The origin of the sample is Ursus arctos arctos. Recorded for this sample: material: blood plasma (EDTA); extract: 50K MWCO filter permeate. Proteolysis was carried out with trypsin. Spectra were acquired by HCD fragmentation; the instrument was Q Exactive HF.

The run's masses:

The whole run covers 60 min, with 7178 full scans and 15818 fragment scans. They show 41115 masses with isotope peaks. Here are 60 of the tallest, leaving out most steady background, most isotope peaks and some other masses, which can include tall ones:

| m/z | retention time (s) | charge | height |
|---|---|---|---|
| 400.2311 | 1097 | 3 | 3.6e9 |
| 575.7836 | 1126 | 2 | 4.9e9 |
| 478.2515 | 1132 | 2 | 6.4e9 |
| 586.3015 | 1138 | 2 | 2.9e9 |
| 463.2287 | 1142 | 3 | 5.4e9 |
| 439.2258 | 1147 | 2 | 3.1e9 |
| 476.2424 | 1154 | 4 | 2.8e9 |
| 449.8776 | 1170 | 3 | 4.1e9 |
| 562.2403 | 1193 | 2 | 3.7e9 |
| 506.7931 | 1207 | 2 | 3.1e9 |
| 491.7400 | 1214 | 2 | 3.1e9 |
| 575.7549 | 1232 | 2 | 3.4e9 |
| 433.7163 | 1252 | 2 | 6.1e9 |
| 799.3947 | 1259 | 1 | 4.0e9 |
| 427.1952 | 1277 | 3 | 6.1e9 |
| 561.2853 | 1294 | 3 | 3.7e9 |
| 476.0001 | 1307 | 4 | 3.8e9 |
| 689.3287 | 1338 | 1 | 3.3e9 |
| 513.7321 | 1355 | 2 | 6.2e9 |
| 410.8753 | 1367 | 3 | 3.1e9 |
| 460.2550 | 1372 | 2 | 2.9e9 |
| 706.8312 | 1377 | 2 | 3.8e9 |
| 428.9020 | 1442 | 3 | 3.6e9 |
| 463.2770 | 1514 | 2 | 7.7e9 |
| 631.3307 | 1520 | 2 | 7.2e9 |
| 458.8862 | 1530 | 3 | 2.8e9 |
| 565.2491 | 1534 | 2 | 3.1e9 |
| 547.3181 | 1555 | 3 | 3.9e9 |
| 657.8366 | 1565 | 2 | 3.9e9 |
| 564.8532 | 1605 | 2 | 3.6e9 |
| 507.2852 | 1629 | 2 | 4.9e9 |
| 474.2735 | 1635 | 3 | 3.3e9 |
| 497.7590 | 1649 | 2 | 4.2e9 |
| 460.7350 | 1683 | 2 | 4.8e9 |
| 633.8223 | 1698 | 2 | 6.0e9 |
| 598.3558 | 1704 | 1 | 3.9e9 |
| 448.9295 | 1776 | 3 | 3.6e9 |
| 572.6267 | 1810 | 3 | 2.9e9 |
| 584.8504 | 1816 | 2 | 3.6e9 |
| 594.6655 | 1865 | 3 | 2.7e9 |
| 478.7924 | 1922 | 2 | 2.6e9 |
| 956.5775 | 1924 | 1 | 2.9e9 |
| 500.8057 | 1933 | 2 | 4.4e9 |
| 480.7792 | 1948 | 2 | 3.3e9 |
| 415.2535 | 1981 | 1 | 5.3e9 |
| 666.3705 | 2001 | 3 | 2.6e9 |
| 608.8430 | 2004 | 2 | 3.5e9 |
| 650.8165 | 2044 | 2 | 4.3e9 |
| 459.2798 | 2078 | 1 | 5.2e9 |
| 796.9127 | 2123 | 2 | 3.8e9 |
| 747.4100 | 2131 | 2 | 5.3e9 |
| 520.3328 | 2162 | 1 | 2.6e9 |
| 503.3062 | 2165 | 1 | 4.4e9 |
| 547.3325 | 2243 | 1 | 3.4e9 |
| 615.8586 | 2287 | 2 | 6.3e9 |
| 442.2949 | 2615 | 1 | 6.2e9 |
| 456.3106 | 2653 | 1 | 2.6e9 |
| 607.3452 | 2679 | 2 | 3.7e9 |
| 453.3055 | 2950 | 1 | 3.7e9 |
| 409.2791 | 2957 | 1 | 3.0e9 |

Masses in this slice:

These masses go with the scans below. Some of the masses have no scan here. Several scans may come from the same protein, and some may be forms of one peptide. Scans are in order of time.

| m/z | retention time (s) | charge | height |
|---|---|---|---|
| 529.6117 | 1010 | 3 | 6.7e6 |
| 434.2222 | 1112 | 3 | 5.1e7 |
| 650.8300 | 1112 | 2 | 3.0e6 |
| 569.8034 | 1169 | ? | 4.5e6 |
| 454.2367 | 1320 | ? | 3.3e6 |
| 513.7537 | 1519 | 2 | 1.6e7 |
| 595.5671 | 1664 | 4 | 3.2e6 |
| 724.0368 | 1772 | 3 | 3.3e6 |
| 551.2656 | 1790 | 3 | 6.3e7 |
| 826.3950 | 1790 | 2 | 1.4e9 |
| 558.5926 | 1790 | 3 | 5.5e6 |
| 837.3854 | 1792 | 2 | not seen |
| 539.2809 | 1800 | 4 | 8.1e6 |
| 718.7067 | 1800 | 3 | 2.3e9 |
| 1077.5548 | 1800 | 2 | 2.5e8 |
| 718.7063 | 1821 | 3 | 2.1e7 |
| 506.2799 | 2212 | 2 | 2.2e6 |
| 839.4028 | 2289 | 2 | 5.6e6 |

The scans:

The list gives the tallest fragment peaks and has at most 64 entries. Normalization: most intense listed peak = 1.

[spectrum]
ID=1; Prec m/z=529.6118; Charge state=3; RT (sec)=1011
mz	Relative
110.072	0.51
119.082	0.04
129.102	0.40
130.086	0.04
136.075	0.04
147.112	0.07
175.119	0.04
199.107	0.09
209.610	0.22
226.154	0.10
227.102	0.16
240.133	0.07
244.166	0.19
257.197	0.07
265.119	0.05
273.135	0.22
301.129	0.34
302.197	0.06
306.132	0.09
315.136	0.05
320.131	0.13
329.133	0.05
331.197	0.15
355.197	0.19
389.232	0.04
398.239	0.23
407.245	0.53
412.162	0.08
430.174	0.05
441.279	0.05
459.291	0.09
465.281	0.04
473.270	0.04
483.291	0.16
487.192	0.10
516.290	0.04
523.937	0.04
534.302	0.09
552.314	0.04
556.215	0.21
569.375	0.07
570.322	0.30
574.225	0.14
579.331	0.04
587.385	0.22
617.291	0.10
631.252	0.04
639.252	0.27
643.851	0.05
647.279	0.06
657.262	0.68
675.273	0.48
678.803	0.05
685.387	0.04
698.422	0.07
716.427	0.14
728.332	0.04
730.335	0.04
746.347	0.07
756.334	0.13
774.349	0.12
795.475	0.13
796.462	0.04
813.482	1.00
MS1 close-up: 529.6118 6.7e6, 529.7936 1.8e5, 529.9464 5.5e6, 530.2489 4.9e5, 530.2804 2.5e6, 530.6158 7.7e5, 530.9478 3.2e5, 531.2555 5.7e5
Annotation: 147.112: y1; 244.166: y2; 331.197: y3; 459.291: y4; 587.385: y5; 716.427: y6; 813.482: y7; 407.245: y7++; 579.331: y11++; 643.851: y12++; 301.129: b2; 430.174: b3; 487.192: b4; 574.225: b5; 675.273: b6; 774.349: b7; 129.102: y1-H2O; 130.086: y1-NH3; 226.154: y2-H2O; 441.279: y4-H2O; 569.375: y5-H2O; 698.422: y6-H2O; 795.475: y7-H2O; 796.462: y7-NH3; 398.239: y7-H2O++; 570.322: y11-H2O++; 412.162: b3-H2O; 556.215: b5-H2O; 657.262: b6-H2O; 329.133: b6-H2O++; 756.334: b7-H2O; 273.135: a2; 647.279: a6; 746.347: a7; 523.937: prec-NH3+++; 199.107: int. PE-CO; 227.102: int. PE; 257.197: int. KK; 355.197: int. PEK; 473.270: int. EKKS; 483.291: int. PEKK; 110.072: imm H; 136.075: imm Y
Sequences that fit:
1. HYEGSTVPEKKSPK 99%
From: Haptoglobin (A0A452S2W8, Ursus americanus)

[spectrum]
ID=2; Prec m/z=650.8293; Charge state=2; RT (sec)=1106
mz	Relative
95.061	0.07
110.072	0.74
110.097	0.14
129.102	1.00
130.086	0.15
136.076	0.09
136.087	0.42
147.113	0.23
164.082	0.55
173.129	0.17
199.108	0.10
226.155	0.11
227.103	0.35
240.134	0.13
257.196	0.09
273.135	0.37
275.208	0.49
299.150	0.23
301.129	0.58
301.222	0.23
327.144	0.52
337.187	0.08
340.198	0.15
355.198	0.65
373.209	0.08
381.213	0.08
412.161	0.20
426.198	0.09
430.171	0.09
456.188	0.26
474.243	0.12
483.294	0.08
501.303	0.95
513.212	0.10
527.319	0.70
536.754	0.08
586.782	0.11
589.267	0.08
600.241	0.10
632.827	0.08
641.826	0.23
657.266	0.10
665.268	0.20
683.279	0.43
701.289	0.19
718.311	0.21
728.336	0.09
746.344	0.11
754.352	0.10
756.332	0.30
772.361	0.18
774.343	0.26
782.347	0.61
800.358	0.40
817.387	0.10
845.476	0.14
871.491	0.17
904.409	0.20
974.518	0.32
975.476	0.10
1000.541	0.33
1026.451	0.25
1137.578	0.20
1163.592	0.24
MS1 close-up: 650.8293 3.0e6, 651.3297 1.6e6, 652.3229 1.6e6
Annotation: 147.113: y1; 275.208: y2; 501.303: y4; 845.476: y8; 974.518: y9; 1137.578: y10; 164.082: b1; 327.144: b2; 456.188: b3; 513.212: b4; 600.241: b5; 701.289: b6; 800.358: b7; 1026.451: b9; 129.102: y1-H2O; 130.086: y1-NH3; 257.196: y2-H2O; 483.294: y4-H2O; 683.279: b6-H2O; 782.347: b7-H2O; 136.087: a1; 299.150: a2; 772.361: a7; 641.826: prec-H2O++; 199.108: int. PE-CO; 227.103: int. PE; 337.187: int. PEK-H2O; 355.198: int. PEK; 110.072: imm H; 136.076: imm Y
Sequences that fit:
1. (+26)-HYEGSTVPEKK 85%
From: Haptoglobin (A0A452S2W8, Ursus americanus)

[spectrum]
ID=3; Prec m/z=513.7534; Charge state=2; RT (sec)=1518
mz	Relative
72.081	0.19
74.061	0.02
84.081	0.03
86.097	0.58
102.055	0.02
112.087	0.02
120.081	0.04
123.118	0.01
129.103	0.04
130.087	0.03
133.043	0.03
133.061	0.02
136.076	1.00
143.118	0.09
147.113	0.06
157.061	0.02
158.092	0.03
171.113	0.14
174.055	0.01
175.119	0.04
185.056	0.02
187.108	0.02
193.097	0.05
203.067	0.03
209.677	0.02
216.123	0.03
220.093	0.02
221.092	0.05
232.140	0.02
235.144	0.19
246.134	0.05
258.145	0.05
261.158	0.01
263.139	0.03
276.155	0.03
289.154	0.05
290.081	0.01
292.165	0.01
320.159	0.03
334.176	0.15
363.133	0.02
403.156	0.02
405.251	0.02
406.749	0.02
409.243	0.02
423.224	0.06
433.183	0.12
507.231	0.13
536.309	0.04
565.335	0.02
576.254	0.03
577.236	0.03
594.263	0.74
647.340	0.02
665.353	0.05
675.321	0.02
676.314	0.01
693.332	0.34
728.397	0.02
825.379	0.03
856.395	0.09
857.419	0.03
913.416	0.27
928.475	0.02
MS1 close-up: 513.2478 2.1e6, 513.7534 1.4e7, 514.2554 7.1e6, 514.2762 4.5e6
Annotation: 175.119: y1; 232.140: y2; 507.231: y4; 594.263: y5; 693.332: y6; 856.395: y7; 913.416: y8; 171.113: b2; 334.176: b3; 158.092: y1-NH3; 433.183: y3-NH3; 576.254: y5-H2O; 577.236: y5-NH3; 675.321: y6-H2O; 143.118: a2; 187.108: int. VS; 193.097: int. GY-CO; 221.092: int. GY; 235.144: int. YV-CO; 263.139: int. YV; 320.159: int. GYV; 72.081: imm V; 86.097: imm L/I; 112.087: imm R-NH3; 136.076: imm Y
Sequences that fit:
1. IGYVSGW(diox)GR 90%
From: Haptoglobin (A0A452S2W8, Ursus americanus)

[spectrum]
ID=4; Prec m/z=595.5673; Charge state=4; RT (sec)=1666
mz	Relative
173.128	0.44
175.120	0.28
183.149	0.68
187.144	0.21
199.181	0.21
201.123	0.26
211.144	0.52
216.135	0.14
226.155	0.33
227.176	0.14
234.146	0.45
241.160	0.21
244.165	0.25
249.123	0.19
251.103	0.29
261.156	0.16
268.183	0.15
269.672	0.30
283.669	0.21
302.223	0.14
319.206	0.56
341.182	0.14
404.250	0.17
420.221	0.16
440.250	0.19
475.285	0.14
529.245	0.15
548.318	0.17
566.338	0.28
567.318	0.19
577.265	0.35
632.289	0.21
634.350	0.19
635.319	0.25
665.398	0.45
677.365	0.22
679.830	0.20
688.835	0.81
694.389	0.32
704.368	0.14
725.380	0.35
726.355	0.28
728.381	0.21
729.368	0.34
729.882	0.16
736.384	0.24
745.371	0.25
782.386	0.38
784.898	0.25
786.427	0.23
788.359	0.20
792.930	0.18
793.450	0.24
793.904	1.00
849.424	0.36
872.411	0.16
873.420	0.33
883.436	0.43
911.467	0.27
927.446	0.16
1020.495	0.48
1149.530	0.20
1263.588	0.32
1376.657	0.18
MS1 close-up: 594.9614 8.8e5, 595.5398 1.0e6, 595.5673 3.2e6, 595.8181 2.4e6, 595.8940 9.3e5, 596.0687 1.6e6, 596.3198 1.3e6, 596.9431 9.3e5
Annotation: 234.146: y2; 404.250: y4; 475.285: y5; 635.319: y6; 782.386: y7; 883.436: y8; 1020.495: y9; 1149.530: y10; 1263.588: y11; 632.289: y11++; 1376.657: y12; 688.835: y12++; 745.371: y13++; 793.904: y14++; 226.155: b2; 566.338: b6; 283.669: b6++; 665.398: b7; 793.450: b8; 216.135: y2-H2O; 679.830: y12-H2O++; 784.898: y14-H2O++; 849.424: y15-NH3++; 548.318: b6-H2O; 173.128: int. LS-CO; 183.149: int. PI-CO; 199.181: int. IL-CO; 201.123: int. LS; 211.144: int. PI; 227.176: int. IL; 249.123: int. TF; 341.182: int. SPVG; 567.318: int. PILNE; 704.368: int. PILNEH
Sequences that fit:
1. PKSPVGVQPILNEHTFC(cam)AGLSK 99%
From: Haptoglobin (A0A452S2W8, Ursus americanus)

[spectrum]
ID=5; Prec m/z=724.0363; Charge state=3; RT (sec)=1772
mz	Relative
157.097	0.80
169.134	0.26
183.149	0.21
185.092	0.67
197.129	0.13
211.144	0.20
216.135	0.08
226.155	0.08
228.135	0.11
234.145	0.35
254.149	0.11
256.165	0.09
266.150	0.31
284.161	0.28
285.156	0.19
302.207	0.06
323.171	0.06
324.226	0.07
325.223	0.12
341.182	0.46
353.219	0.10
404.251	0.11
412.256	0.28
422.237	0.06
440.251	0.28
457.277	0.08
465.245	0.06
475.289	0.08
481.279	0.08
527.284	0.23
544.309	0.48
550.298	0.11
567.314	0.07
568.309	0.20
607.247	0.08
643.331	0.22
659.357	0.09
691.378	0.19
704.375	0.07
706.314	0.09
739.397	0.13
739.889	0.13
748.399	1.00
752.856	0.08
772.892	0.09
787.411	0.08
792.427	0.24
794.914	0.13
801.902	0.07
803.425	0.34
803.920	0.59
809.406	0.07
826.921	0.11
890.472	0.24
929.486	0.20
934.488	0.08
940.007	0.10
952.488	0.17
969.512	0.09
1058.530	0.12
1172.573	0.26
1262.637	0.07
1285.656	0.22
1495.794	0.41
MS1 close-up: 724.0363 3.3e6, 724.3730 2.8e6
Annotation: 234.145: y2; 404.251: y4; 475.289: y5; 801.902: y14++; 185.092: b2; 284.161: b3; 341.182: b4; 440.251: b5; 568.309: b6; 216.135: y2-H2O; 457.277: y5-H2O; 266.150: b3-H2O; 323.171: b4-H2O; 422.237: b5-H2O; 550.298: b6-H2O; 157.097: a2; 256.165: a3; 412.256: a5; 254.149: int. PVG; 285.156: int. GVQ; 353.219: int. PVGV; 481.279: int. PVGVQ
Sequences that fit:
1. SPVGVQP(ox)ILNEHTFC(cam)AGLSK 30%
2. SPVGVQPILNEH(ox)TFC(cam)AGLSK 10%
From: Haptoglobin (A0A452S2W8, Ursus americanus), if the peptide is right

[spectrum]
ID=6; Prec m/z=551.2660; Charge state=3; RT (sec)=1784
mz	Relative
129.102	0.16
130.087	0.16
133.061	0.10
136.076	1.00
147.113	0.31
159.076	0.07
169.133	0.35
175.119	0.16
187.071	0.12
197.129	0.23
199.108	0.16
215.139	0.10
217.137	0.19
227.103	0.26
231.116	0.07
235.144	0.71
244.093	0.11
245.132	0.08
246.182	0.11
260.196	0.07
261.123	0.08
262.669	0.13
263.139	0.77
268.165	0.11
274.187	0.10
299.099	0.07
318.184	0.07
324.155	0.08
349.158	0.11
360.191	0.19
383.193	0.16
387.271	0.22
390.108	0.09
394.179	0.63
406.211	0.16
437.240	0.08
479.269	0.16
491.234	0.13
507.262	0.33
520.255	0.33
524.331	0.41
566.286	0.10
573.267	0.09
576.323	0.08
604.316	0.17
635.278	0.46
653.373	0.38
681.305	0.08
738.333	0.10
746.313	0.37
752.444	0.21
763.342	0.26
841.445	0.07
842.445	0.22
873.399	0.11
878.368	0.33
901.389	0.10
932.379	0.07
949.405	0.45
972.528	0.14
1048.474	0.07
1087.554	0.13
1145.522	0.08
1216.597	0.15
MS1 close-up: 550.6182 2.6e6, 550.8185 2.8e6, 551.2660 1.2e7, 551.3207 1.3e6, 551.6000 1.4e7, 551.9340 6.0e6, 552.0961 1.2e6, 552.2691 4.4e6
Annotation: 147.113: y1; 246.182: y2; 406.211: y3; 520.255: y4; 635.278: y5; 763.342: y6; 878.368: y7; 949.405: y8; 1048.474: y9; 1145.522: y10; 573.267: y10++; 263.139: b2; 394.179: b3; 507.262: b4; 604.316: b5; 129.102: y1-H2O; 130.087: y1-NH3; 746.313: y6-NH3; 932.379: y8-NH3; 245.132: b2-H2O; 235.144: a2; 479.269: a4; 576.323: a5; 159.076: int. AD-CO; 169.133: int. PV-CO; 187.071: int. AD; 197.129: int. PV; 231.116: int. VM; 244.093: int. DQ; 268.165: int. PVA; 383.193: int. PVAD; 390.108: int. DNC(cam); 136.076: imm Y
Sequences that fit:
1. YVMLPVADQDNC(cam)VK 99%
From: Haptoglobin (A0A452S2W8, Ursus americanus)

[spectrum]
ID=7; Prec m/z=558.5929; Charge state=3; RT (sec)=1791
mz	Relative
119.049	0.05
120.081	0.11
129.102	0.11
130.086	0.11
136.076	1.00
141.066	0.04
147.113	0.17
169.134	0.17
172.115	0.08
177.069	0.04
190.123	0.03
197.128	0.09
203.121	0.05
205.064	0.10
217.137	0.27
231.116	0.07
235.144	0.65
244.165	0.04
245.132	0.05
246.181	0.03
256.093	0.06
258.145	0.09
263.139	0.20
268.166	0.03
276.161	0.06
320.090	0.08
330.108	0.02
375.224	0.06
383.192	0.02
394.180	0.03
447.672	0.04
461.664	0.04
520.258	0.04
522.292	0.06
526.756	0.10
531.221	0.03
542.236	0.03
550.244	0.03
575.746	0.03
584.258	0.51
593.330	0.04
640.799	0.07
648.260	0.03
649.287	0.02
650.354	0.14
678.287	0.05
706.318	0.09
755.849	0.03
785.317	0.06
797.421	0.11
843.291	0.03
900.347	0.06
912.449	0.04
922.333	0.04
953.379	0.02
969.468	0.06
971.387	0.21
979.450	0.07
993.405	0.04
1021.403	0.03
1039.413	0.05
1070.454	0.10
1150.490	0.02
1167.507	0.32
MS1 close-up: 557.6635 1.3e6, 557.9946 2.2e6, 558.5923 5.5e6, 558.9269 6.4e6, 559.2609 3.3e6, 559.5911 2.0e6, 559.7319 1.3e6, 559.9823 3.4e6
Relative to scan 6, this peptide measures about 21.98 Da heavier. Recurring here: scan 6's b2, b3, y1, y2 and y4. Shifted by that mass, divided by the ion's charge: that scan's y7 to 900.347, y8 to 971.387, y9 to 1070.454, y10 to 1167.507, y10++ to 584.258.
Annotation: 147.113: y1; 246.181: y2; 520.258: y4; 900.347: y7; 971.387: y8; 1070.454: y9; 1167.507: y10; 584.258: y10++; 640.799: y11++; 706.318: y12++; 755.849: y13++; 263.139: b2; 394.180: b3; 129.102: y1-H2O; 130.086: y1-NH3; 953.379: y8-H2O; 1150.490: y10-NH3; 575.746: y10-NH3++; 245.132: b2-H2O; 235.144: a2; 169.134: int. PV-CO; 197.128: int. PV; 203.121: int. VM-CO; 231.116: int. VM; 268.166: int. PVA; 648.260: int. PVAD(na)QD; 136.076: imm Y
Sequences that fit:
1. YVMLPVADQDNC(cam)VK with a sodium ion in place of a proton (+21.982 Da); the site is not settled 90%
From: Haptoglobin (A0A452S2W8, Ursus americanus)

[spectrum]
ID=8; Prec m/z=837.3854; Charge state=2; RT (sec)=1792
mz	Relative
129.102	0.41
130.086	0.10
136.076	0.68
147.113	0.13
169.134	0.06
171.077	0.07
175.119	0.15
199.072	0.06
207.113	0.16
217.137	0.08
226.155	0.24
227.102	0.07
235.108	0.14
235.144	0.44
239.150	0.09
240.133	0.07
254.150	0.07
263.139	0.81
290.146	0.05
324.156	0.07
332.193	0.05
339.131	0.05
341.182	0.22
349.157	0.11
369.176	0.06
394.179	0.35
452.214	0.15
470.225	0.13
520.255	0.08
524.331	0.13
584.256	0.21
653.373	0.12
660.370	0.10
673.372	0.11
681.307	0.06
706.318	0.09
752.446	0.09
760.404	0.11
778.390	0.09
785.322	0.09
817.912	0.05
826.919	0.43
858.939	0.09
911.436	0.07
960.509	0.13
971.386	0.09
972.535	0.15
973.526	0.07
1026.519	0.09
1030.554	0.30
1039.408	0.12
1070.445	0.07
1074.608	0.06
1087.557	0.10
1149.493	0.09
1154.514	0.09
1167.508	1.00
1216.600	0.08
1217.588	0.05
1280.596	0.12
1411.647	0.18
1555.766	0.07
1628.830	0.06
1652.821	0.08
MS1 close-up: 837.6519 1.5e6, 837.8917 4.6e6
The same neutral mass as scan 7, in a different charge state and at about the same time. A modification may sit on another residue here, which would move the fragments between the two sites. The peaks in common include that scan's b3, y1, y4, y8, y9, y10, y10++ and y12++.
Annotation: 147.113: y1; 520.255: y4; 785.322: y6; 971.386: y8; 1070.445: y9; 1167.508: y10; 584.256: y10++; 1280.596: y11; 706.318: y12++; 263.139: b2; 394.179: b3; 1154.514: b10; 129.102: y1-H2O; 130.086: y1-NH3; 1149.493: y10-H2O; 235.144: a2; 136.076: imm Y
Sequences that fit:
1. YVMLPVADQDNC(cam)VK, carrying a sodium ion in place of a proton (+21.982 Da) at an undetermined site 90%
From: Haptoglobin (A0A452S2W8, Ursus americanus)

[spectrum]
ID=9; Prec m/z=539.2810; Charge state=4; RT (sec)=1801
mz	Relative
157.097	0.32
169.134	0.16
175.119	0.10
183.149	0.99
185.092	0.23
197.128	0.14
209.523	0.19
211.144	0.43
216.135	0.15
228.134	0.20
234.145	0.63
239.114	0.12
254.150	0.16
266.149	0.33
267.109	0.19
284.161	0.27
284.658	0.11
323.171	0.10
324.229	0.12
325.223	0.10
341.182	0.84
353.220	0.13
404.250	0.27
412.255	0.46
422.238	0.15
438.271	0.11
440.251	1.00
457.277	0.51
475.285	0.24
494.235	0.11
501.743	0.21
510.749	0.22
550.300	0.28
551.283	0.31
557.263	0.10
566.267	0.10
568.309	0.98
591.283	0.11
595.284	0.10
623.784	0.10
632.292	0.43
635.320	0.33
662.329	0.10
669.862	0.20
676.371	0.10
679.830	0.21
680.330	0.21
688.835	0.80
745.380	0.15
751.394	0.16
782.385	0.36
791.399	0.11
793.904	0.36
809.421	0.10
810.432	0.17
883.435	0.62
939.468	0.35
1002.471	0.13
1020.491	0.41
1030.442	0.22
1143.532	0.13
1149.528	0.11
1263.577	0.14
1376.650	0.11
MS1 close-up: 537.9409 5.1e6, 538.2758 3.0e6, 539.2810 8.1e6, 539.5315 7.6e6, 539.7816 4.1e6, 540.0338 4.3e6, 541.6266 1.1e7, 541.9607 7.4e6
Relative to scan 4, the neutral mass is about 225.15 Da lighter. Shared peaks include scan 4's y9, y10, y11, y11++, y12, y12++, y13++ and y14++. Moved by the same mass: scan 4's b7 to 440.251 (b5 here), b8 to 568.309 (b6 here).
Annotation: 234.145: y2; 404.250: y4; 475.285: y5; 635.320: y6; 782.385: y7; 883.435: y8; 1020.491: y9; 510.749: y9++; 1149.528: y10; 1263.577: y11; 632.292: y11++; 1376.650: y12; 688.835: y12++; 745.380: y13++; 793.904: y14++; 185.092: b2; 284.161: b3; 341.182: b4; 440.251: b5; 568.309: b6; 216.135: y2-H2O; 457.277: y5-H2O; 501.743: y9-H2O++; 566.267: y10-H2O++; 623.784: y11-NH3++; 679.830: y12-H2O++; 266.149: b3-H2O; 323.171: b4-H2O; 422.238: b5-H2O; 550.300: b6-H2O; 551.283: b6-NH3; 751.394: b14-H2O++; 157.097: a2; 412.255: a5; 169.134: int. PV-CO; 183.149: int. PI-CO; 197.128: int. PV; 211.144: int. PI; 228.134: int. VQ; 239.114: int. HT; 254.150: int. PVG; 267.109: int. EH; 324.229: int. PIL; 353.220: int. PVGV; 438.271: int. VQPI; 494.235: int. LNEH; 680.330: y12-H2O++ iso1
Sequences that fit:
1. SPVGVQPILNEHTFC(cam)AGLSK 99%
From: Haptoglobin (A0A452S2W8, Ursus americanus)

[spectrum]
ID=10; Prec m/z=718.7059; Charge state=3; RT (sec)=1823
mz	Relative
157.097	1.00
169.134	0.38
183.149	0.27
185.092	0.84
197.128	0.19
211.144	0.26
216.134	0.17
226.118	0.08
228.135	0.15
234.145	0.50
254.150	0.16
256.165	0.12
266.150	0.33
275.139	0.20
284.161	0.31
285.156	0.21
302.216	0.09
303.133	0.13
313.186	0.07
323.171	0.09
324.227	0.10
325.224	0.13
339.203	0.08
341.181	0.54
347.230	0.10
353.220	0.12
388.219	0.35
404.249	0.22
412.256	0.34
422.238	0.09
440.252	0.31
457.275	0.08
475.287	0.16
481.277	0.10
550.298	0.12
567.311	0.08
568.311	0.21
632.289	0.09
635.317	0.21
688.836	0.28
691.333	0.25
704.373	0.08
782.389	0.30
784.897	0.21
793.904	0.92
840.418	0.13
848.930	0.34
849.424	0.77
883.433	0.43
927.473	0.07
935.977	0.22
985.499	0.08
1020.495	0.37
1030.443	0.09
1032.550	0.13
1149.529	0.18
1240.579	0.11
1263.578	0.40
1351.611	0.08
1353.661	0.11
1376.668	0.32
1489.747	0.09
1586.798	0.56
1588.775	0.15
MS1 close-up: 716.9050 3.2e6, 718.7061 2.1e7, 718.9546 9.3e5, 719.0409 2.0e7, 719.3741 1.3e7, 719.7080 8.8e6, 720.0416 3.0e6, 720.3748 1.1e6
The same neutral mass as scan 9, at another charge and at about the same time. The peaks in common include that scan's y8, y9, y10, y11, y11++, y12, y12++ and y14++.
Annotation: 234.145: y2; 347.230: y3; 404.249: y4; 475.287: y5; 635.317: y6; 782.389: y7; 883.433: y8; 1020.495: y9; 1149.529: y10; 1263.578: y11; 632.289: y11++; 1376.668: y12; 688.836: y12++; 1489.747: y13; 1586.798: y14; 793.904: y14++; 935.977: y17++; 985.499: y18++; 185.092: b2; 284.161: b3; 341.181: b4; 440.252: b5; 568.311: b6; 840.418: b15++; 216.134: y2-H2O; 457.275: y5-H2O; 784.897: y14-H2O++; 848.930: y15-H2O++; 849.424: y15-NH3++; 927.473: y17-NH3++; 266.150: b3-H2O; 323.171: b4-H2O; 422.238: b5-H2O; 550.298: b6-H2O; 157.097: a2; 256.165: a3; 313.186: a4; 412.256: a5; 169.134: int. PV-CO; 183.149: int. PI-CO; 197.128: int. PV; 211.144: int. PI; 226.118: int. QP; 228.135: int. VQ; 254.150: int. PVG; 285.156: int. GVQ; 324.227: int. PIL; 339.203: int. QPI; 353.220: int. PVGV; 481.277: int. PVGVQ; 567.311: int. PILNE; 704.373: int. PILNEH
Sequences that fit:
1. SPVGVQPILNEHTFC(cam)AGLSK 99%
From: Haptoglobin (A0A452S2W8, Ursus americanus)

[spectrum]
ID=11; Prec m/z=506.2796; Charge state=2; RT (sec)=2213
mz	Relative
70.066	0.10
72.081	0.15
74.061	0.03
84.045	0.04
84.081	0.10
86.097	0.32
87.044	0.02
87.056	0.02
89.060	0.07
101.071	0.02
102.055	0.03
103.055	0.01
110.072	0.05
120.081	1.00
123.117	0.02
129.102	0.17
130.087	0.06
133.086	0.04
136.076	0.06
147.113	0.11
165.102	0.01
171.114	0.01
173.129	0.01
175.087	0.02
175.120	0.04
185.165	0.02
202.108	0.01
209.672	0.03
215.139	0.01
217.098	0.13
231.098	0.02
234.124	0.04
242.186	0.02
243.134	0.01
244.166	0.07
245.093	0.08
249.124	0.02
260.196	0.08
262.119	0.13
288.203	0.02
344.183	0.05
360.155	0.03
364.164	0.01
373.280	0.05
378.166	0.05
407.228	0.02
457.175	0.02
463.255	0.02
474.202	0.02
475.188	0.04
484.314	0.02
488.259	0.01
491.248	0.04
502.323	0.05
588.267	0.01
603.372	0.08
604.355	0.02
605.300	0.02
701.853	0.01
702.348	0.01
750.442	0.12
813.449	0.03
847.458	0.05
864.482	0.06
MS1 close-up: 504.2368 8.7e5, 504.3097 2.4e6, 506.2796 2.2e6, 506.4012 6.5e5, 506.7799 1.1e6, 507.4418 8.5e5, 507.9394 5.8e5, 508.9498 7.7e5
Annotation: 147.113: y1; 260.196: y2; 373.280: y3; 502.323: y4; 603.372: y5; 750.442: y6; 864.482: y7; 262.119: b2; 129.102: y1-H2O; 130.087: y1-NH3; 242.186: y2-H2O; 484.314: y4-H2O; 847.458: y7-NH3; 245.093: b2-NH3; 234.124: a2; 215.139: int. EL-CO; 231.098: int. TE; 243.134: int. EL; 249.124: int. FT; 344.183: int. TEL; 360.155: int. FTE-H2O; 378.166: int. FTE; 491.248: int. FTEL; 74.061: imm T; 84.045: imm E-H2O; 84.081: imm K-NH3; 86.097: imm L/I; 87.056: imm N; 102.055: imm E; 120.081: imm F
Sequences that fit:
1. FNFTELLK 99%
From: Haptoglobin (A0A452S2W8, Ursus americanus)

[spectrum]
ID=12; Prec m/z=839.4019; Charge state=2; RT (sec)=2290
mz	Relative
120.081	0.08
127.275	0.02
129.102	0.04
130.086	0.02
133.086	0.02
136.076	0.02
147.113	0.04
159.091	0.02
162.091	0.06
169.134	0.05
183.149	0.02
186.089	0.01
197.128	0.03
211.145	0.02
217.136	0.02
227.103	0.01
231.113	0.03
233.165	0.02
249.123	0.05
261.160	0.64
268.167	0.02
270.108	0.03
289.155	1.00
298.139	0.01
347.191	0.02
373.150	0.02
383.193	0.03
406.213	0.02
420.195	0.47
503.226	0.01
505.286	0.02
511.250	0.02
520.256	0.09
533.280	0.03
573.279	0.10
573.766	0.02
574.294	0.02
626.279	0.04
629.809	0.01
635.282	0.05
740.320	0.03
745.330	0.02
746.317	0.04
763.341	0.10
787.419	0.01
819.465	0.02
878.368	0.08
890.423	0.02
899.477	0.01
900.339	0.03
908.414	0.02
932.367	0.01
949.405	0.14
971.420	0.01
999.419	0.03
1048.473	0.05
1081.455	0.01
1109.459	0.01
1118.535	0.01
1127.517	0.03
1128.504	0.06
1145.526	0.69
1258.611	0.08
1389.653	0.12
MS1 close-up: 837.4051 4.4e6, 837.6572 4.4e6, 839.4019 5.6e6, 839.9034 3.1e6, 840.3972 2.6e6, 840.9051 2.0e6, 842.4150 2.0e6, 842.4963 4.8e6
Against scan 6, the neutral mass is about 26.01 Da heavier. Shared peaks include that scan's y3, y4, y5, y6, y7, y8, y9 and y10. Moved by the same mass: scan 6's b2 to 289.155, b3 to 420.195, b4 to 533.280.
Annotation: 147.113: y1; 406.213: y3; 520.256: y4; 635.282: y5; 763.341: y6; 878.368: y7; 949.405: y8; 1048.473: y9; 1145.526: y10; 1258.611: y11; 629.809: y11++; 1389.653: y12; 289.155: b2; 420.195: b3; 533.280: b4; 129.102: y1-H2O; 130.086: y1-NH3; 503.226: y4-NH3; 745.330: y6-H2O; 746.317: y6-NH3; 1127.517: y10-H2O; 1128.504: y10-NH3; 162.091: a1; 261.160: a2; 505.286: a4; 169.134: int. PV-CO; 183.149: int. LP-CO; 197.128: int. PV; 211.145: int. LP; 268.167: int. PVA; 383.193: int. PVAD; 511.250: int. PVADQ; 626.279: int. PVADQD; 136.076: imm Y
Sequences that fit:
1. (+26)-YVMLPVADQDNC(cam)VK 85%
From: Haptoglobin (A0A452S2W8, Ursus americanus)

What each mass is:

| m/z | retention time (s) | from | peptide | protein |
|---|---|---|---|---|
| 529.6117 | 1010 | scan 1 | HYEGSTVPEKKSPK | Haptoglobin (A0A452S2W8) |
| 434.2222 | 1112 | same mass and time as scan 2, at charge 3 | (+26)-HYEGSTVPEKK | Haptoglobin (A0A452S2W8) |
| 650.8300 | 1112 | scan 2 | (+26)-HYEGSTVPEKK | Haptoglobin (A0A452S2W8) |
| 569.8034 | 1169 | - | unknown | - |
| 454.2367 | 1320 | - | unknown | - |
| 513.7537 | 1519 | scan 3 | IGYVSGW(diox)GR | Haptoglobin (A0A452S2W8) |
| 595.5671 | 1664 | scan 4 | PKSPVGVQPILNEHTFC(cam)AGLSK | Haptoglobin (A0A452S2W8) |
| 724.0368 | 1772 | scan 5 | SPVGVQP(ox)ILNEHTFC(cam)AGLSK (only a guess) | Haptoglobin (A0A452S2W8), if the peptide is right |
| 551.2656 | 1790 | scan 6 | YVMLPVADQDNC(cam)VK | Haptoglobin (A0A452S2W8) |
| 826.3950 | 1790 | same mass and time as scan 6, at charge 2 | YVMLPVADQDNC(cam)VK | Haptoglobin (A0A452S2W8) |
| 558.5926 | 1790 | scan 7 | YVMLPVADQDNC(cam)VK plus a sodium ion in place of a proton (+21.982 Da), site not determined | Haptoglobin (A0A452S2W8) |
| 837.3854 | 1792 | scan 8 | YVMLPVADQDNC(cam)VK plus a sodium ion in place of a proton (+21.982 Da), site not determined | Haptoglobin (A0A452S2W8) |
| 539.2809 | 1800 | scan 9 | SPVGVQPILNEHTFC(cam)AGLSK | Haptoglobin (A0A452S2W8) |
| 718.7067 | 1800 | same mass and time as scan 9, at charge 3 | SPVGVQPILNEHTFC(cam)AGLSK | Haptoglobin (A0A452S2W8) |
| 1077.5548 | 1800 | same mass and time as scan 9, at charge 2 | SPVGVQPILNEHTFC(cam)AGLSK | Haptoglobin (A0A452S2W8) |
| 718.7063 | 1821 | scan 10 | SPVGVQPILNEHTFC(cam)AGLSK | Haptoglobin (A0A452S2W8) |
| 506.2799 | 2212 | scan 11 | FNFTELLK | Haptoglobin (A0A452S2W8) |
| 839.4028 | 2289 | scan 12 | (+26)-YVMLPVADQDNC(cam)VK | Haptoglobin (A0A452S2W8) |

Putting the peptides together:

- Scans 1, 2, 3, 4, 6, 7, 8, 9, 10, 11 and 12: 7 peptides of Haptoglobin (A0A452S2W8, Ursus americanus). These scans cover residues 218-226 and 230-285 of its 346 residues. Scan 5 may belong here too.